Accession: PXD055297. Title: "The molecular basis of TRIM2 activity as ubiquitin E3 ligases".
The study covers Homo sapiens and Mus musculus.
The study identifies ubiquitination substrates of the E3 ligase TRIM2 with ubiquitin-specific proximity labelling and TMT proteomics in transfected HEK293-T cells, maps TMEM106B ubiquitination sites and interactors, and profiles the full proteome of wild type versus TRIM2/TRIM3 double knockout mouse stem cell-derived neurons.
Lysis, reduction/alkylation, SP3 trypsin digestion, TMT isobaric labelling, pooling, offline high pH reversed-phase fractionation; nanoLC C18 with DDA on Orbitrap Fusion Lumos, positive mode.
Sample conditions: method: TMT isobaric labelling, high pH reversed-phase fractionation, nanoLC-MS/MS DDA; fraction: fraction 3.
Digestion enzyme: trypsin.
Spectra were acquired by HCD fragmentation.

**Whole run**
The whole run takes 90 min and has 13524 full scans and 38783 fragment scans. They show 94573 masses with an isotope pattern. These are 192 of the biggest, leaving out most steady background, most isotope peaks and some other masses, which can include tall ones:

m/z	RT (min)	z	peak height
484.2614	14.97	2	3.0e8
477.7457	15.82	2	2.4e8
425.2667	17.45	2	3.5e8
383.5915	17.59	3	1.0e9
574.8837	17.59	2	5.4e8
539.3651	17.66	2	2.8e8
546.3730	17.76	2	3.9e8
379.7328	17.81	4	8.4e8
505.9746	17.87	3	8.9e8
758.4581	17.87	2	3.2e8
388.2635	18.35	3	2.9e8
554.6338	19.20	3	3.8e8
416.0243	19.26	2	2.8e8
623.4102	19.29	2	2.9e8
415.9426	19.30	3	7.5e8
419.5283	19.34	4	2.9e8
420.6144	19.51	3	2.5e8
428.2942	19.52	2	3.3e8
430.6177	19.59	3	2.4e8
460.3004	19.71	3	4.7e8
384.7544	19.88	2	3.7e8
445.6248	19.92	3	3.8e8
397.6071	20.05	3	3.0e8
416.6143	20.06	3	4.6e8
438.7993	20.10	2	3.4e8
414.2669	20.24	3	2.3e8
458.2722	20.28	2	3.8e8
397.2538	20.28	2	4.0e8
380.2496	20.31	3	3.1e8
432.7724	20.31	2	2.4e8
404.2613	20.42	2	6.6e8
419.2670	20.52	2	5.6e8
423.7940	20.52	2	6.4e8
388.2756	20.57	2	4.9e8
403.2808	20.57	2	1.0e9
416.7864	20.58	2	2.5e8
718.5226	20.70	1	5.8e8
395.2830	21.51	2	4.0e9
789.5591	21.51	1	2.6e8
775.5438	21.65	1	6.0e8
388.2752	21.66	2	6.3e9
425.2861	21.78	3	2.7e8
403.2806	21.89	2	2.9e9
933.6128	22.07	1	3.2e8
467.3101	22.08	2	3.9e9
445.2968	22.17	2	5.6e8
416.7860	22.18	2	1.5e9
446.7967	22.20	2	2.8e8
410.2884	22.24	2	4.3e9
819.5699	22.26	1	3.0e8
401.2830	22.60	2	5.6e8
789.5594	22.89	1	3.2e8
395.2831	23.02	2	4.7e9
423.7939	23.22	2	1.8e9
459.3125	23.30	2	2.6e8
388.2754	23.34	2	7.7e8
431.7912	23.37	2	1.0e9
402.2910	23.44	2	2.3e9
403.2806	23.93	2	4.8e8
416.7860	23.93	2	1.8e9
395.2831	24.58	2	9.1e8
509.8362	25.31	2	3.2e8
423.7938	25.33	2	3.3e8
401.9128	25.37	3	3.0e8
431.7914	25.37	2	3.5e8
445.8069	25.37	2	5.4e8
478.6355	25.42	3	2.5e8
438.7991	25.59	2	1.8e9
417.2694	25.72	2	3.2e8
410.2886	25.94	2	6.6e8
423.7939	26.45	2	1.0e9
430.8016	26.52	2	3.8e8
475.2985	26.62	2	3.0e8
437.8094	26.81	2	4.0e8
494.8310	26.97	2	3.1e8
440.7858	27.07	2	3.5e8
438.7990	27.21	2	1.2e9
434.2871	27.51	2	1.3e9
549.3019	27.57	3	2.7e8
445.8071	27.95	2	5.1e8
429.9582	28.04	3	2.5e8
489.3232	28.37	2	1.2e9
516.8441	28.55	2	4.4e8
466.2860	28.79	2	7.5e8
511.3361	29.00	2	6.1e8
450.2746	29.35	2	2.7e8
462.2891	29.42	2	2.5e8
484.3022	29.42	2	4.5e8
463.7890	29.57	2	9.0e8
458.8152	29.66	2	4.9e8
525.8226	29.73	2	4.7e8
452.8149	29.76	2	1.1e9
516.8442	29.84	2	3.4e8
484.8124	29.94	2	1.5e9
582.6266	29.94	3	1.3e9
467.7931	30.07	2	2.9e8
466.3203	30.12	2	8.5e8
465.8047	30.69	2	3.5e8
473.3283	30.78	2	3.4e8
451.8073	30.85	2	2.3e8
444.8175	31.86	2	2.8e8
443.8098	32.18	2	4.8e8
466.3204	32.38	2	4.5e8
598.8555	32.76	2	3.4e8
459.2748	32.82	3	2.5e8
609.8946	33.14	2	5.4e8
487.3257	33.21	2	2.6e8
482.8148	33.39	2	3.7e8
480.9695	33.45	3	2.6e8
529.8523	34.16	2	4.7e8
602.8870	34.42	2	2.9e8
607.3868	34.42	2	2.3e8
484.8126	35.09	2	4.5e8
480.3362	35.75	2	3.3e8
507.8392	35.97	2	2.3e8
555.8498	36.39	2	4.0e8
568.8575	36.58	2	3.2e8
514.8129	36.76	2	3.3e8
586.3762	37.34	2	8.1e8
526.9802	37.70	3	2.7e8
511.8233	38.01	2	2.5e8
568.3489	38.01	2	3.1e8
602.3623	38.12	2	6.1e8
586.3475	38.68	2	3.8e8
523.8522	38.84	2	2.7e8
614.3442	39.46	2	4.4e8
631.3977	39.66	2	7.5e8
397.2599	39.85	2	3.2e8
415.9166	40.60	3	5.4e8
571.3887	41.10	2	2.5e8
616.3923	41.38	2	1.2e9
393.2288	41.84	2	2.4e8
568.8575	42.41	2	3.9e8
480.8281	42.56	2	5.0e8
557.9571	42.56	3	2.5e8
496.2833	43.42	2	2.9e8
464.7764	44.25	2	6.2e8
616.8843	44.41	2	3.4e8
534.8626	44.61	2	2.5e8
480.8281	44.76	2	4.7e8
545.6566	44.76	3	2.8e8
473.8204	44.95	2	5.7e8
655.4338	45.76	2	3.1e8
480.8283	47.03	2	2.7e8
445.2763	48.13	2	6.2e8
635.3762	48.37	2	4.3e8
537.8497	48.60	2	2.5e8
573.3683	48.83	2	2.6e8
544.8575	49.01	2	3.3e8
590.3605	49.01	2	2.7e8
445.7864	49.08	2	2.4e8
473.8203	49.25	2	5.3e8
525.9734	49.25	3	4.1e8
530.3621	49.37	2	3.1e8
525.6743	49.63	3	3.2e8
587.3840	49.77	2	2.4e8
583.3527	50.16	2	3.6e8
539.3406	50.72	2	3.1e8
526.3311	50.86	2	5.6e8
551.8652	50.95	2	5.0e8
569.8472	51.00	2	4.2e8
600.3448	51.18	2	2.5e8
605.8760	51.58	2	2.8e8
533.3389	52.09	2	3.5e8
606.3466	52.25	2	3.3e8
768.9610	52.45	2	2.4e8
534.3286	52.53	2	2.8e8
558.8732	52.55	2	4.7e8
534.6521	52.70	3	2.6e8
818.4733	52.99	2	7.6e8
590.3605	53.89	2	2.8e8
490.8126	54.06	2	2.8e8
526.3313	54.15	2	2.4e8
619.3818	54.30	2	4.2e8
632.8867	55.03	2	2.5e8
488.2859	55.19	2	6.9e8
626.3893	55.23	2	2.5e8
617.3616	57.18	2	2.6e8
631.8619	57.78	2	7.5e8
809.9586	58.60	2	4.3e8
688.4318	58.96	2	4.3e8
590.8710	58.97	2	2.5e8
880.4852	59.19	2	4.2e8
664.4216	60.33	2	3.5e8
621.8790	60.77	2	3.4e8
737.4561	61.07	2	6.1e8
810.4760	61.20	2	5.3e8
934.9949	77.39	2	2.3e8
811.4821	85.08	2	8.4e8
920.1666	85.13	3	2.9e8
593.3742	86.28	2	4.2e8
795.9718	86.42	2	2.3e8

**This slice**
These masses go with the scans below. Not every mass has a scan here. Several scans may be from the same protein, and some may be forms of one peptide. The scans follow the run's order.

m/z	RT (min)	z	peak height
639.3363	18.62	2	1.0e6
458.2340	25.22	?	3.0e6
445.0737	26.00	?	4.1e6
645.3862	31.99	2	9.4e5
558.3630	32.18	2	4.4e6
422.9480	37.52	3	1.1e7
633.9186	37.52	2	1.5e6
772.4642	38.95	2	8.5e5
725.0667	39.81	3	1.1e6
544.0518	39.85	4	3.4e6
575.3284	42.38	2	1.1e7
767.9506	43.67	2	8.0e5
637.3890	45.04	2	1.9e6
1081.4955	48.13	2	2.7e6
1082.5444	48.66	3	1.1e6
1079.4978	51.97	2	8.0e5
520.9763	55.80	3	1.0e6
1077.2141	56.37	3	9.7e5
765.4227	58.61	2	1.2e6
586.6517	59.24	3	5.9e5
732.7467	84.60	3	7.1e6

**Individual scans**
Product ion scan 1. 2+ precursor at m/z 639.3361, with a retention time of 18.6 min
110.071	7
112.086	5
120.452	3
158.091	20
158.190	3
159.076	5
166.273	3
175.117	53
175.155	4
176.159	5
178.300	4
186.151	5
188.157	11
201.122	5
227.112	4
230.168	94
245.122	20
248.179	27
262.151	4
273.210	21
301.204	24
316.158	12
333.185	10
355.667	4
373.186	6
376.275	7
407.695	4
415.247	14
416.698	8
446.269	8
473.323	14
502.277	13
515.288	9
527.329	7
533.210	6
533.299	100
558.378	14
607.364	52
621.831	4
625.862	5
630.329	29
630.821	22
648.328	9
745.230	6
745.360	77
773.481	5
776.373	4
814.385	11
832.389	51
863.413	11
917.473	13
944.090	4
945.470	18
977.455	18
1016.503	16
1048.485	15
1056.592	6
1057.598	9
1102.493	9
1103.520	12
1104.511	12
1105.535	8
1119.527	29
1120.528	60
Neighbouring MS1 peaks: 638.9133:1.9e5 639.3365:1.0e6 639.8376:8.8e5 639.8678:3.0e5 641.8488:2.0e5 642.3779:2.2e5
Putative IDs:
  [TMT6plex]-ANSQDSLASR (99%)
Protein: Microtubule-associated protein 1S (Map1s, Q8C052)
Labelled peaks: 533.299 is y5, 230.168 is whole tag, 745.360 is b5, 175.117 is y1, 832.389 is b6, 630.329 is b4, 301.204 is b1, 630.821 is p-NH3^2, 273.210 is a1, 158.091 is y1-NH3, 245.122 is y2-NH3, 977.455 is y9, 945.470 is b7, 1016.503 is b8, 415.247 is b2, 502.277 is b3, 316.158 is y3-NH3, 814.385 is b6-H2O, 863.413 is y8, 333.185 is y3, 515.288 is y5-H2O, 648.328 is y6, 446.269 is y4, 159.076 is internal AS, 201.122 is internal SL, 112.086 is imm(R-NH3), 776.373 is y7, 262.151 is y2

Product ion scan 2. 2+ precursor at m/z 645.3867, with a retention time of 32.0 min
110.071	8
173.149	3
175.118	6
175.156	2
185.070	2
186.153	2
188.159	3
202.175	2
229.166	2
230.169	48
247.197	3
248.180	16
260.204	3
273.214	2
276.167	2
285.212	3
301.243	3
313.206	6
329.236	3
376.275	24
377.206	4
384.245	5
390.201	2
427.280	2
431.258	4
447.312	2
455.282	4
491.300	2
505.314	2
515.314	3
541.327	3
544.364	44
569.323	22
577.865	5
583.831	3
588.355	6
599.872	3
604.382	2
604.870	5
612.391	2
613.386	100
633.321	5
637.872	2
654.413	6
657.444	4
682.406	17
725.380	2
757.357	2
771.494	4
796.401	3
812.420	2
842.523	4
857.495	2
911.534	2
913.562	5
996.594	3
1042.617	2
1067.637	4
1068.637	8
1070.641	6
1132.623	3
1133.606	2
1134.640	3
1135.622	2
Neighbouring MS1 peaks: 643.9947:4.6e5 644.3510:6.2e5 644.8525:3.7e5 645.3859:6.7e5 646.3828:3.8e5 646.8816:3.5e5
Putative IDs:
  [TMT6plex]-M[Oxidation]AANIPAK[TMT6plex] (99%)
Protein: Kelch repeat and BTB domain-containing protein 2 (Kbtbd2, G3X9X1)
Labelled peaks: 613.386 is p-CH4SO^2, 230.169 is whole tag, 544.364 is y3, 376.275 is y1, 569.323 is b4-CH4SO, 682.406 is b5-CH4SO, 633.321 is b4, 913.562 is y7, 384.245 is b2-CH4SO, 842.523 is y6, 455.282 is b3-CH4SO, 771.494 is y5, 657.444 is y4, 377.206 is b1, 447.312 is y2

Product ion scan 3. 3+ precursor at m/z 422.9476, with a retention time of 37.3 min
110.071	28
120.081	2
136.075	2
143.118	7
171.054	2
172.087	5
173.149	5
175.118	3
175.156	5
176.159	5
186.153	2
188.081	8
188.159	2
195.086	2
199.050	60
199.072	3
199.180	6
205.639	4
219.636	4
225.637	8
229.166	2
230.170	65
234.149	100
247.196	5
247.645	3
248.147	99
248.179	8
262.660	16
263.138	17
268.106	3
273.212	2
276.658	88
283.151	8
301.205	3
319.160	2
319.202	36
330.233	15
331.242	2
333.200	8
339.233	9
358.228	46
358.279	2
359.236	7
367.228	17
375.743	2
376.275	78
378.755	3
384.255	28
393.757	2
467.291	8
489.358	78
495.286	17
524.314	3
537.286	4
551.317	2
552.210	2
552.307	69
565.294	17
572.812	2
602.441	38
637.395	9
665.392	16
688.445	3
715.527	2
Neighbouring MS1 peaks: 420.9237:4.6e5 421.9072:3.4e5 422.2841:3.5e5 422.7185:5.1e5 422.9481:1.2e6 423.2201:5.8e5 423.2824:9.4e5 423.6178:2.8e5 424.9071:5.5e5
Putative IDs:
  [TMT6plex]-QHGIILK[TMT6plex] (98%)
Protein: Nuclear pore complex protein Nup133 (Nup133, Q8R0G9) (or a close relative)
Labelled peaks: 248.147 is b2^2, 276.658 is b3^2, 489.358 is y2, 376.275 is y1, 552.307 is b3, 230.170 is whole tag, 358.228 is b1, 602.441 is y3, 110.071 is imm(H), 495.286 is b2, 665.392 is b4, 330.233 is a1, 637.395 is a4, 333.200 is b4^2, 467.291 is a2, 524.314 is a3, 715.527 is y4, 195.086 is internal HG

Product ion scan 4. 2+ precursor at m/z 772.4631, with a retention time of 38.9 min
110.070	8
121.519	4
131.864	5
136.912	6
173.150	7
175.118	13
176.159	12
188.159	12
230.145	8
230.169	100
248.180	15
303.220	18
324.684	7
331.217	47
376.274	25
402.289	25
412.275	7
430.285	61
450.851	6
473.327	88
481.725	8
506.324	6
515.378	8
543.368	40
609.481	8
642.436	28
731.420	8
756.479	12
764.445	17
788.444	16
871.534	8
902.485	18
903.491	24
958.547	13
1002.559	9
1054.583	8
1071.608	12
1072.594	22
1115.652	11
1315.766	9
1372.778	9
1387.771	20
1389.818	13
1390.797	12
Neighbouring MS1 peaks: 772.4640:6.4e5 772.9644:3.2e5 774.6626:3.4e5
Putative IDs:
  [TMT6plex]-TVLVNGGSNPK[TMT6plex] (99%)
Protein: Microtubule-associated protein 1S (Map1s, Q8C052)
Labelled peaks: 230.169 is whole tag, 473.327 is y2, 430.285 is b2, 331.217 is b1, 543.368 is b3, 642.436 is b4, 376.274 is y1, 402.289 is a2, 303.220 is a1, 902.485 is y7, 788.444 is y6, 756.479 is b5, 731.420 is y5, 515.378 is a3, 412.275 is b2-H2O

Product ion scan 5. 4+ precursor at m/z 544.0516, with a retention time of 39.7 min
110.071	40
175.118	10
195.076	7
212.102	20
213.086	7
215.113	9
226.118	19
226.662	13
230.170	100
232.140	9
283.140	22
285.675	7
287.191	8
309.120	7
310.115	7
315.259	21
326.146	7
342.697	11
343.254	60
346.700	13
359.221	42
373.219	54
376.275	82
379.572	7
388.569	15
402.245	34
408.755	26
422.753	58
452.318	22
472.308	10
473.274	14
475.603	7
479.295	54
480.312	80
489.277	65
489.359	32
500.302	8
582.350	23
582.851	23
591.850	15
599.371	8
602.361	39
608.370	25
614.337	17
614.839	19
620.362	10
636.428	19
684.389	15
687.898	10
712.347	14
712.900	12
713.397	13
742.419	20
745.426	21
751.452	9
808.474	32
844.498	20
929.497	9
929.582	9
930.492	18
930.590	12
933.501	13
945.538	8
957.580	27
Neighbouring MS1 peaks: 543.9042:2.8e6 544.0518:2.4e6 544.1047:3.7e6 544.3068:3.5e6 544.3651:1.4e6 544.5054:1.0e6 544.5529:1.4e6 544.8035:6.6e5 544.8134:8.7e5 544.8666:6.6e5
Putative IDs:
  [TMT6plex]-IHQHVLPQGQGM[Oxidation]LSGIGR (99%)
Protein: Nuclear pore complex protein Nup133 (Nup133, Q8R0G9)
Labelled peaks: 230.170 is whole tag, 480.312 is b2, 489.277 is y5, 343.254 is b1, 422.753 is b5^2, 479.295 is b6^2, 373.219 is b4^2, 110.071 is imm(H), 602.361 is y6, 402.245 is y4, 957.580 is b6, 608.370 is b3, 582.851 is b8-H2O^2, 283.140 is internal PQG, 452.318 is a2, 315.259 is a1, 745.426 is b4, 844.498 is b5, 742.419 is y8-CH4SO, 226.118 is internal PQ, 591.850 is b8^2, 684.389 is b10^2, 713.397 is b11^2 isotope, 712.900 is b11^2, 175.118 is y1, 620.362 is b9^2, 232.140 is y2, 929.582 is a6, 215.113 is y2-NH3, 475.603 is b11^3

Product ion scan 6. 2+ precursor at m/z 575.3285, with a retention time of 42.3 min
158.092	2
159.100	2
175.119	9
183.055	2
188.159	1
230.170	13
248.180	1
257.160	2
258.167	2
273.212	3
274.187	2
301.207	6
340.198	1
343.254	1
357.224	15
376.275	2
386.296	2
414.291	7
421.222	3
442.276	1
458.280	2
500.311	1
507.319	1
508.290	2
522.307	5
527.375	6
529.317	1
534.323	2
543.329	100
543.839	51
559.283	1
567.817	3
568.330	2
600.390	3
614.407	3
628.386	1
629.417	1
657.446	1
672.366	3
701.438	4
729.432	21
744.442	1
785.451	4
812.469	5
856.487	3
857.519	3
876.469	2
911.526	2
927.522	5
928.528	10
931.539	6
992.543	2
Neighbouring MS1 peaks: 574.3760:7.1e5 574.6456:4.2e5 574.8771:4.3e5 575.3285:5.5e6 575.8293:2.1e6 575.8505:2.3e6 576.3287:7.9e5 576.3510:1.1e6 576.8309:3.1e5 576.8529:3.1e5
Putative IDs:
  [TMT6plex]-ALLSDM[Oxidation]VR (99%)
Protein: Transcription elongation regulator 1 (Tcerg1, Q8CGF7)
Labelled peaks: 543.329 is p-CH4SO^2, 729.432 is b5, 357.224 is y3-CH4SO, 230.170 is whole tag, 175.119 is y1, 414.291 is b2, 301.207 is b1, 527.375 is b3, 812.469 is b6-CH4SO, 701.438 is a5, 785.451 is y7-CH4SO, 273.212 is a1, 672.366 is y6-CH4SO, 421.222 is y3, 614.407 is b4, 274.187 is y2, 257.160 is y2-NH3, 158.092 is y1-NH3, 386.296 is a2, 876.469 is b6, 559.283 is y5-CH4SO

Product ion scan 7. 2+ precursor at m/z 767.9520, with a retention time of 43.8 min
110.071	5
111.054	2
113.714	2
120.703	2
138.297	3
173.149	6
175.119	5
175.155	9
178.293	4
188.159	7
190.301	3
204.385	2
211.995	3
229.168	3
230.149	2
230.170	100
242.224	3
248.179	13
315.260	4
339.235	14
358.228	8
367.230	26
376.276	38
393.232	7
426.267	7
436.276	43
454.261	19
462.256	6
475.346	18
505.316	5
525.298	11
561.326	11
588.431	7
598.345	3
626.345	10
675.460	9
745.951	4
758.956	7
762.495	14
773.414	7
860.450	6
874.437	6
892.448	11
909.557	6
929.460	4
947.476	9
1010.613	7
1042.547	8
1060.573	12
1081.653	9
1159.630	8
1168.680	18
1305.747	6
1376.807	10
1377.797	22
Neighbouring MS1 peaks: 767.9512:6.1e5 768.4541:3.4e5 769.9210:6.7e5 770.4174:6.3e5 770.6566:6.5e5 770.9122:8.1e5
Putative IDs:
  [TMT6plex]-HSATFSSIVK[TMT6plex] (99%)
Protein: Microtubule-associated protein 1S (Map1s, Q8C052)
Labelled peaks: 230.170 is whole tag, 376.276 is y1, 367.230 is b1, 454.261 is b2, 475.346 is y2, 1168.680 is y9, 762.495 is y5, 339.235 is a1, 1060.573 is b8, 525.298 is b3, 626.345 is b4, 947.476 is b7, 1081.653 is y8, 675.460 is y4, 1159.630 is b9, 1042.547 is b8-H2O, 773.414 is b5, 588.431 is y3, 1010.613 is y7, 758.956 is p-H2O^2, 426.267 is a2, 860.450 is b6, 909.557 is y6, 110.071 is imm(H), 929.460 is b7-H2O

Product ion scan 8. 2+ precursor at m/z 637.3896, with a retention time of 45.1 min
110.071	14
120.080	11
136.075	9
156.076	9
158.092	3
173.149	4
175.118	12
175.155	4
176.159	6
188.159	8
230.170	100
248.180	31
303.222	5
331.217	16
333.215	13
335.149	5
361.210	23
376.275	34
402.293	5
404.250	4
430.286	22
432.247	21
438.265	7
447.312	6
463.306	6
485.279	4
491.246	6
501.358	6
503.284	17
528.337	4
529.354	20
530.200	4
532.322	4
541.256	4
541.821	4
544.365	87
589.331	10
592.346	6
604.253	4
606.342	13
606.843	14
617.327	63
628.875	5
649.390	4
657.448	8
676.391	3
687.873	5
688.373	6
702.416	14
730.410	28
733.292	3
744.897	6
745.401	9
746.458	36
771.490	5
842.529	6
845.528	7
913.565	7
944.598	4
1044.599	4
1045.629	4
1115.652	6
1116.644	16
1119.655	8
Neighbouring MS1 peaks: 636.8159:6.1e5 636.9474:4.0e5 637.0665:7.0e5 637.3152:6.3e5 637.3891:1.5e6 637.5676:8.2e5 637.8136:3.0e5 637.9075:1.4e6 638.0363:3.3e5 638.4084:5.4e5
Relative to scan 2, the neutral mass is about 15.99 Da lighter. Shared peaks include scan 2's y1, y2, y3, y4, y5, y6 and y7. Moved by the same mass: scan 2's b1 to 361.210, b4 to 617.327.
Putative IDs:
  [TMT6plex]-MAANIPAK[TMT6plex] (99%)
Protein: Kelch repeat and BTB domain-containing protein 2 (Kbtbd2, G3X9X1)
Labelled peaks: 230.170 is whole tag, 544.365 is y3, 617.327 is b4, 376.275 is y1, 730.410 is b5, 361.210 is b1, 430.286 is y2-NH3, 432.247 is b2, 503.284 is b3, 702.416 is a5, 333.215 is a1, 589.331 is a4, 657.448 is y4, 913.565 is y7, 842.529 is y6, 447.312 is y2, 771.490 is y5, 628.875 is p-NH3^2, 404.250 is a2

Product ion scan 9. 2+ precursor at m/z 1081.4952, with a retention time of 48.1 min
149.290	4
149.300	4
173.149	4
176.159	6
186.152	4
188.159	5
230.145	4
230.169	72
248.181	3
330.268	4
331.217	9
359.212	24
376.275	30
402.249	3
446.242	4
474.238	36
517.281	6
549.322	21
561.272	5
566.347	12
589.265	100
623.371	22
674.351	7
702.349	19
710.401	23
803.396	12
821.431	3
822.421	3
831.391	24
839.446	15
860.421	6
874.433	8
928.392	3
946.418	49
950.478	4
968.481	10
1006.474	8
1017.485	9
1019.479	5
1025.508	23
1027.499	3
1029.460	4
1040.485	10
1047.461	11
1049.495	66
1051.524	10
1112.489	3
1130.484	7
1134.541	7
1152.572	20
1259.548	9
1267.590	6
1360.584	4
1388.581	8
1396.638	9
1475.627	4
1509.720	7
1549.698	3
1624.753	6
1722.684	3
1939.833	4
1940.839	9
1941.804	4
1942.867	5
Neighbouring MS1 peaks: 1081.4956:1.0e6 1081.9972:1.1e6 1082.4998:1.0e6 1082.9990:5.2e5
Putative IDs:
  [TMT6plex]-EDDIEDTM[Oxidation]EESGW[Trp->Kynurenin]K[TMT6plex] (90%)
Protein: Transmembrane 9 superfamily member 4 (Tm9sf4, Q8BH24)
Labelled peaks: 589.265 is b3, 230.169 is whole tag, 1049.495 is p-CH4SO^2, 946.418 is b6, 474.238 is b2, 376.275 is y1, 831.391 is b5, 359.212 is b1, 710.401 is y4, 623.371 is y3, 549.322 is y2-NH3, 1152.572 is y8-CH4SO, 702.349 is b4, 839.446 is y5, 803.396 is a5, 566.347 is y2, 1047.461 is b7, 968.481 is y6, 1051.524 is y7-CH4SO, 331.217 is a1, 1259.548 is b9-CH4SO, 1396.638 is y10-CH4SO, 1388.581 is b10-CH4SO, 674.351 is a4, 1509.720 is y11-CH4SO, 1267.590 is y9-CH4SO, 1624.753 is y12-CH4SO, 561.272 is a3, 1029.460 is b7-H2O, 1475.627 is b11-CH4SO, 446.242 is a2, 950.478 is y6-H2O, 822.421 is y5-NH3, 821.431 is y5-H2O

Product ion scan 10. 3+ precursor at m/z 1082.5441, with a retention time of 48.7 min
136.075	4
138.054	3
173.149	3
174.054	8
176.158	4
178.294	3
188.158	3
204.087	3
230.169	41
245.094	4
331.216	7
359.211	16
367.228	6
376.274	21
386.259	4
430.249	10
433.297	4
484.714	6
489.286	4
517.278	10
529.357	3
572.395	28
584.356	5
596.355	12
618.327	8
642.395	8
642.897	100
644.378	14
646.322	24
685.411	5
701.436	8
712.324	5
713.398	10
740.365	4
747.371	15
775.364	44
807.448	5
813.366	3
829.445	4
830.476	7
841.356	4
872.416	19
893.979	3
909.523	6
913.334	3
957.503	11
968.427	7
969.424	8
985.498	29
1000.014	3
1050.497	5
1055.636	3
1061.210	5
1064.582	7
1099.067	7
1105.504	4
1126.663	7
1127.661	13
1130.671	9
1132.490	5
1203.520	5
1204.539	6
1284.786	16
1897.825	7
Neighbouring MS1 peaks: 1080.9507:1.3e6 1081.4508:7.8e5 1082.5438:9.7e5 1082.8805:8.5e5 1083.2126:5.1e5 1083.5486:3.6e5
Putative IDs:
  [TMT6plex]-EASEEPLPM[Oxidation]ETEEEDPK[TMT6plex]EEPVK[TMT6plex] (99%)
Protein: Transcription elongation regulator 1 (Tcerg1, Q8CGF7)
Labelled peaks: 642.897 is y7^2, 775.364 is b5, 230.169 is whole tag, 985.498 is b7, 572.395 is y3, 646.322 is b4, 376.274 is y1, 872.416 is b6, 359.211 is b1, 1284.786 is y7, 747.371 is a5, 957.503 is a7, 713.398 is internal PK[TMT6plex]EE, 430.249 is b2, 517.278 is b3, 618.327 is a4, 701.436 is y4, 331.216 is a1, 830.476 is y5, 1897.825 is b15-CH4SO, 909.523 is internal PK[TMT6plex]EEPV, 584.356 is internal PK[TMT6plex]E, 1061.210 is p-CH4SO^3, 489.286 is a3, 829.445 is y10^2, 245.094 is internal PM[Oxidation], 893.979 is y11^2, 1000.014 is y13-H2O^2

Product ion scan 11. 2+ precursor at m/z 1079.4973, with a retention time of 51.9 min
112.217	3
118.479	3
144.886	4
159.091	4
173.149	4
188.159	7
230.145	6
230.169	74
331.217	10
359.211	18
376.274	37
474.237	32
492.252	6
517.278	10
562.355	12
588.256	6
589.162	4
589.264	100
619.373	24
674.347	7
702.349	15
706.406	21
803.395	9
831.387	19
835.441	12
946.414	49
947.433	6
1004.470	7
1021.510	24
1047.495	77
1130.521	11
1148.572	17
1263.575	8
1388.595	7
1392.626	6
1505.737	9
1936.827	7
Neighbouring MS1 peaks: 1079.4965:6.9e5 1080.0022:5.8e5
Compared with scan 9, the neutral mass is about 4.00 Da lighter. Recurring here: that scan's b1, b2, b3, b4, b5, b6 and y1. Moved by the same mass: that scan's y2 to 562.355, y3 to 619.373, y4 to 706.406, y5 to 835.441.
Putative IDs:
  [TMT6plex]-EDDIEDTM[Oxidation]EESGWK[TMT6plex] (99%)
Protein: Transmembrane 9 superfamily member 4 (Tm9sf4, Q8BH24)
Labelled peaks: 589.264 is b3, 1047.495 is p-CH4SO^2, 230.169 is whole tag, 946.414 is b6, 376.274 is y1, 474.237 is b2, 619.373 is y3, 706.406 is y4, 831.387 is b5, 359.211 is b1, 1148.572 is y8-CH4SO, 702.349 is b4, 562.355 is y2, 835.441 is y5, 331.217 is a1, 803.395 is a5, 159.091 is imm(W)

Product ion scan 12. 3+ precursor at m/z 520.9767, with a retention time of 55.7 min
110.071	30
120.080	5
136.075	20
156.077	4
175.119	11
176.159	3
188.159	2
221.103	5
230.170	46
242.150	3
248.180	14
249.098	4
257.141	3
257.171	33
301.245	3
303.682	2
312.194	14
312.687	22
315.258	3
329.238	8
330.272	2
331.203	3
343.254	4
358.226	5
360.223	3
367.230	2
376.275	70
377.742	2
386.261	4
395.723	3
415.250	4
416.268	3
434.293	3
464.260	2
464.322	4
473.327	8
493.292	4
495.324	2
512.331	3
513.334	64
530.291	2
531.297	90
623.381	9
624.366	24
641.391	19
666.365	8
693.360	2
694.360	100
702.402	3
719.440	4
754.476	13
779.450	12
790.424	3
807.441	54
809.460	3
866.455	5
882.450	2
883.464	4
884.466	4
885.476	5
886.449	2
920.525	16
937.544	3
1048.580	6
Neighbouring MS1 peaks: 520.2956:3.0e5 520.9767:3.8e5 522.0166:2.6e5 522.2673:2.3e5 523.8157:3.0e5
Putative IDs:
  [TMT6plex]-VSDYILQHK[TMT6plex] (99%)
Protein: Astrotactin-2 (Astn2, Q80Z10)
Labelled peaks: 694.360 is b4, 531.297 is b3, 376.275 is y1, 513.334 is y2, 807.441 is b5, 230.170 is whole tag, 257.171 is y2^2, 110.071 is imm(H), 624.366 is y3-NH3, 312.687 is y3-NH3^2, 136.075 is imm(Y), 641.391 is y3, 920.525 is b6, 754.476 is y4, 779.450 is a5, 623.381 is y3-H2O, 666.365 is a4, 329.238 is b1, 1048.580 is b7, 301.245 is a1, 242.150 is internal LQ, 416.268 is b2, 377.742 is y4^2, 495.324 is y2-H2O

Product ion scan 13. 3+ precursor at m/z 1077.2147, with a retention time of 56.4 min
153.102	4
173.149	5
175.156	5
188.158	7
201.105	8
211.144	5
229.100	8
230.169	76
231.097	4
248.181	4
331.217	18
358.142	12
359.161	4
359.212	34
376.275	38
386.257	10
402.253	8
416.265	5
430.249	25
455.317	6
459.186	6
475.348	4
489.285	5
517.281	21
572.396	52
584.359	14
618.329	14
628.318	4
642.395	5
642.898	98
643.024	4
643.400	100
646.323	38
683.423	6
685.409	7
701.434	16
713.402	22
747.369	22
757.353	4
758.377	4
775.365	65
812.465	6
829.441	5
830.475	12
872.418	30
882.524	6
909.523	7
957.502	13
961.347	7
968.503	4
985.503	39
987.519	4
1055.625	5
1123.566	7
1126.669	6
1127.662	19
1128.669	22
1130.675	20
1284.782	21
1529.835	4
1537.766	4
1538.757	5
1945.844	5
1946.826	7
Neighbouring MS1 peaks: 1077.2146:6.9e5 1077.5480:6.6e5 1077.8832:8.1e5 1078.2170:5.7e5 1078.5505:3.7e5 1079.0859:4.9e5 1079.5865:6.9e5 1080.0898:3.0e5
Relative to scan 10, the neutral mass is about 15.99 Da lighter. The peaks in common include that scan's b6, b7, y1, y3, y4, y5, y7 and y7^2.
Putative IDs:
  [TMT6plex]-EASEEPLPMETEEEDPK[TMT6plex]EEPVK[TMT6plex] (99%)
Protein: Transcription elongation regulator 1 (Tcerg1, Q8CGF7)
Labelled peaks: 643.400 is y7^2 isotope, 642.898 is y7^2, 230.169 is whole tag, 775.365 is b5, 572.396 is y3, 985.503 is b7, 376.275 is y1, 646.323 is b4, 359.212 is b1, 872.418 is b6, 430.249 is b2, 747.369 is a5, 713.402 is internal PK[TMT6plex]EE, 517.281 is b3, 1284.782 is y7, 331.217 is a1, 701.434 is y4, 584.359 is internal PK[TMT6plex]E, 618.329 is a4, 957.502 is a7, 830.475 is y5, 358.142 is internal PME, 229.100 is internal PM, 201.105 is internal PM-CO, 402.253 is a2, 909.523 is internal PK[TMT6plex]EEPV, 812.465 is y5-H2O, 455.317 is internal PK[TMT6plex], 459.186 is internal PMET, 683.423 is y4-H2O, 1945.844 is b15, 211.144 is internal PL, 489.285 is a3, 475.348 is y2, 231.097 is internal ET, 757.353 is b5-H2O, 628.318 is b4-H2O

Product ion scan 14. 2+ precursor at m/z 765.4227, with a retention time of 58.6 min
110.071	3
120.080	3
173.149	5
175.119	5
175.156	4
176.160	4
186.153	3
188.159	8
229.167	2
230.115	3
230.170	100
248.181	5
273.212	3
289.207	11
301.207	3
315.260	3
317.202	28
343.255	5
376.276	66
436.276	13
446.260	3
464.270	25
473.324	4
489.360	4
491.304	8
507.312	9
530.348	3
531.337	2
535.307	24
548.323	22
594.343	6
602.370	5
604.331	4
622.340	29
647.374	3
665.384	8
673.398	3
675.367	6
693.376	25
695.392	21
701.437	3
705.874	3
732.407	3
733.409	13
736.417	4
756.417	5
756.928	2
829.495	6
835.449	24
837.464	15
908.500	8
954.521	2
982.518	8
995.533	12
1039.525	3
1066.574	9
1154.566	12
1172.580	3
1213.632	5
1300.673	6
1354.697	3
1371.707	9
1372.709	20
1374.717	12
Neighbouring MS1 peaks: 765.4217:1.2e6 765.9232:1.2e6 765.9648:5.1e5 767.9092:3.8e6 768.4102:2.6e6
Putative IDs:
  [TMT6plex]-SFASAAAFGDK[TMT6plex] (99%)
Protein: Kelch repeat and BTB domain-containing protein 2 (Kbtbd2, G3X9X1)
Labelled peaks: 230.170 is whole tag, 376.276 is y1, 622.340 is b4, 317.202 is b1, 693.376 is b5, 464.270 is b2, 835.449 is b7, 535.307 is b3, 548.323 is y3, 695.392 is y4, 837.464 is y6, 436.276 is a2, 995.533 is y8, 1154.566 is b10, 289.207 is a1, 1066.574 is y9, 507.312 is a3, 665.384 is a5, 982.518 is b8, 908.500 is y7, 491.304 is y2, 675.367 is b5-H2O, 594.343 is a4, 756.417 is p-H2O^2, 1213.632 is y10, 604.331 is b4-H2O, 446.260 is b2-H2O, 120.080 is imm(F), 230.115 is internal ASA, 954.521 is a8

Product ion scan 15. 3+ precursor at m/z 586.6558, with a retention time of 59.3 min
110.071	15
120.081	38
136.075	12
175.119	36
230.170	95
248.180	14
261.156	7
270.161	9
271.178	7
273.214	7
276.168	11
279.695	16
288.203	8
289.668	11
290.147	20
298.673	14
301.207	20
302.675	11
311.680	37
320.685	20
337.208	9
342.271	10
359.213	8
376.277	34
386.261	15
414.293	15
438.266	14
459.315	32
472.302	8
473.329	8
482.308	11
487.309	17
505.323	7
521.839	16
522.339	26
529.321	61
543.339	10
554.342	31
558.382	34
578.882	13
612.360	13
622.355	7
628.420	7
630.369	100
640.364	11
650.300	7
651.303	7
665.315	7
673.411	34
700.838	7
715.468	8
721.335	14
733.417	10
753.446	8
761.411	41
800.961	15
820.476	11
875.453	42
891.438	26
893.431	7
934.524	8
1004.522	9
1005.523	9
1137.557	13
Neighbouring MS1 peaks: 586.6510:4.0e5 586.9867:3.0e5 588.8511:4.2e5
Putative IDs:
  [TMT6plex]-AHTTLLGLANMETR selected as M+1 (90%)
Protein: Nuclear pore complex protein Nup133 (Nup133, Q8R0G9)
Labelled peaks: 230.170 is whole tag, 311.680 is b4-H2O^2, 175.119 is y1, 554.342 is b9^2, 891.438 is y8, 301.207 is b1, 320.685 is b4^2, 110.071 is imm(H), 438.266 is b2, 721.335 is y6, 640.364 is b4, 276.168 is y2, 270.161 is b3^2, 1005.523 is y9 isotope, 1004.522 is y9, 753.446 is b5, 651.303 is y5 isotope, 261.156 is b3-H2O^2, 650.300 is y5, 273.214 is a1, 622.355 is b4-H2O

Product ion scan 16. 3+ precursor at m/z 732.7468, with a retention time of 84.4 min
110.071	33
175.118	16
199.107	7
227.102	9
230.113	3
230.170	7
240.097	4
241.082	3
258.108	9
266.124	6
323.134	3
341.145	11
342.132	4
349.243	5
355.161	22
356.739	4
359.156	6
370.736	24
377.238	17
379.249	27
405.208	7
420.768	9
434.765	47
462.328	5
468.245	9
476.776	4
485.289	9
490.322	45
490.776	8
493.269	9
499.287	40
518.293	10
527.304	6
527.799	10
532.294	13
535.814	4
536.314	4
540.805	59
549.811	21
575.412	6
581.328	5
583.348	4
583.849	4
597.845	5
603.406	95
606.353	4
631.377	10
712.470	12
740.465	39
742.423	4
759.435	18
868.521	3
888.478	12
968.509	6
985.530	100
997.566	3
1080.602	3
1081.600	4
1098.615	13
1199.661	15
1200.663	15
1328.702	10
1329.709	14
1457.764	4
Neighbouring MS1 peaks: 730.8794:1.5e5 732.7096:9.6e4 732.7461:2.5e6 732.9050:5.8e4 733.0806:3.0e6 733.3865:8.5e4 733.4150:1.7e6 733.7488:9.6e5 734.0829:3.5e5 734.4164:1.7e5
Putative IDs:
  [TMT6plex]-FLLHQETLPEQLLTER (99%)
Protein: Nuclear pore complex protein Nup133 (Nup133, Q8R0G9)
Labelled peaks: 985.530 is y8, 603.406 is b3, 540.805 is b7-H2O^2, 434.765 is b5^2, 490.322 is b2, 499.287 is b6^2, 740.465 is b4, 110.071 is imm(H), 370.736 is b4^2, 355.161 is internal PEQ, 549.811 is b7^2, 759.435 is y6, 377.238 is b1, 175.118 is y1, 1200.663 is y10 isotope, 1199.661 is y10, 1329.709 is y11 isotope, 1098.615 is b7, 712.470 is a4, 888.478 is y7, 341.145 is internal QET-H2O, 518.293 is y4, 631.377 is y5, 1328.702 is y11, 493.269 is y8^2, 468.245 is internal LPEQ, 227.102 is internal PE, 258.108 is internal QE, 490.776 is b6-NH3^2, 230.170 is whole tag, 405.208 is y3, 199.107 is internal PE-CO, 575.412 is a3, 968.509 is y8-NH3, 266.124 is internal HQ, 359.156 is internal QET, 462.328 is a2, 349.243 is a1, 581.328 is internal PEQLL, 240.097 is internal QE-H2O, 1081.600 is b7-H2O isotope, 606.353 is b8^2, 868.521 is b5, 997.566 is b6, 1080.602 is b7-H2O, 230.113 is internal QE-CO

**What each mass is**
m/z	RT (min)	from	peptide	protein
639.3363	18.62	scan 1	[TMT6plex]-ANSQDSLASR	Map1s
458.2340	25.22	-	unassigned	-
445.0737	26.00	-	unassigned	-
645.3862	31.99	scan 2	[TMT6plex]-M[Oxidation]AANIPAK[TMT6plex]	Kbtbd2
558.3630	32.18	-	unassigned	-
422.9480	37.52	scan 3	[TMT6plex]-QHGIILK[TMT6plex]	Nup133 (or a close relative)
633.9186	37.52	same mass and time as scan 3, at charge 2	[TMT6plex]-QHGIILK[TMT6plex]	Nup133 (or a close relative)
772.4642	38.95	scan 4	[TMT6plex]-TVLVNGGSNPK[TMT6plex]	Map1s
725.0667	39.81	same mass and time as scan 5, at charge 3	[TMT6plex]-IHQHVLPQGQGM[Oxidation]LSGIGR	Nup133
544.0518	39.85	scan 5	[TMT6plex]-IHQHVLPQGQGM[Oxidation]LSGIGR	Nup133
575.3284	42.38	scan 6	[TMT6plex]-ALLSDM[Oxidation]VR	Tcerg1
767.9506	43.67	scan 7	[TMT6plex]-HSATFSSIVK[TMT6plex]	Map1s
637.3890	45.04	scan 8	[TMT6plex]-MAANIPAK[TMT6plex]	Kbtbd2
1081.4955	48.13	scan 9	[TMT6plex]-EDDIEDTM[Oxidation]EESGW[Trp->Kynurenin]K[TMT6plex]	Tm9sf4
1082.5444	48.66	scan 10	[TMT6plex]-EASEEPLPM[Oxidation]ETEEEDPK[TMT6plex]EEPVK[TMT6plex]	Tcerg1
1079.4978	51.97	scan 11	[TMT6plex]-EDDIEDTM[Oxidation]EESGWK[TMT6plex]	Tm9sf4
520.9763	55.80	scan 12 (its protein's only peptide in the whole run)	[TMT6plex]-VSDYILQHK[TMT6plex]	Astn2 (rests on one peptide)
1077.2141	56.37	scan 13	[TMT6plex]-EASEEPLPMETEEEDPK[TMT6plex]EEPVK[TMT6plex]	Tcerg1
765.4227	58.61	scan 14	[TMT6plex]-SFASAAAFGDK[TMT6plex]	Kbtbd2
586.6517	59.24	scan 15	[TMT6plex]-AHTTLLGLANMETR selected as M+1	Nup133
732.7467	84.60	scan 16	[TMT6plex]-FLLHQETLPEQLLTER	Nup133

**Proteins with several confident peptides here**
- Scans 1, 4 and 7: 3 peptides of Microtubule-associated protein 1S (Map1s, Q8C052). These scans cover residues 67-76, 255-265 and 460-469 of its 973 residues.
- Scans 2, 8 and 14: 2 peptides of Kelch repeat and BTB domain-containing protein 2 (Kbtbd2, G3X9X1). These scans cover residues 460-470 and 511-518 of its 623 residues.
- Scans 3, 5, 15 and 16: 4 peptides of Nuclear pore complex protein Nup133 (Nup133, Q8R0G9). These scans cover residues 239-256, 780-786, 948-961 and 1000-1015 of its 1155 residues. 1 of the peptides could also come from a close relative.
- Scans 6, 10 and 13: 2 peptides of Transcription elongation regulator 1 (Tcerg1, Q8CGF7). These scans cover residues 481-502 and 907-914 of its 1100 residues.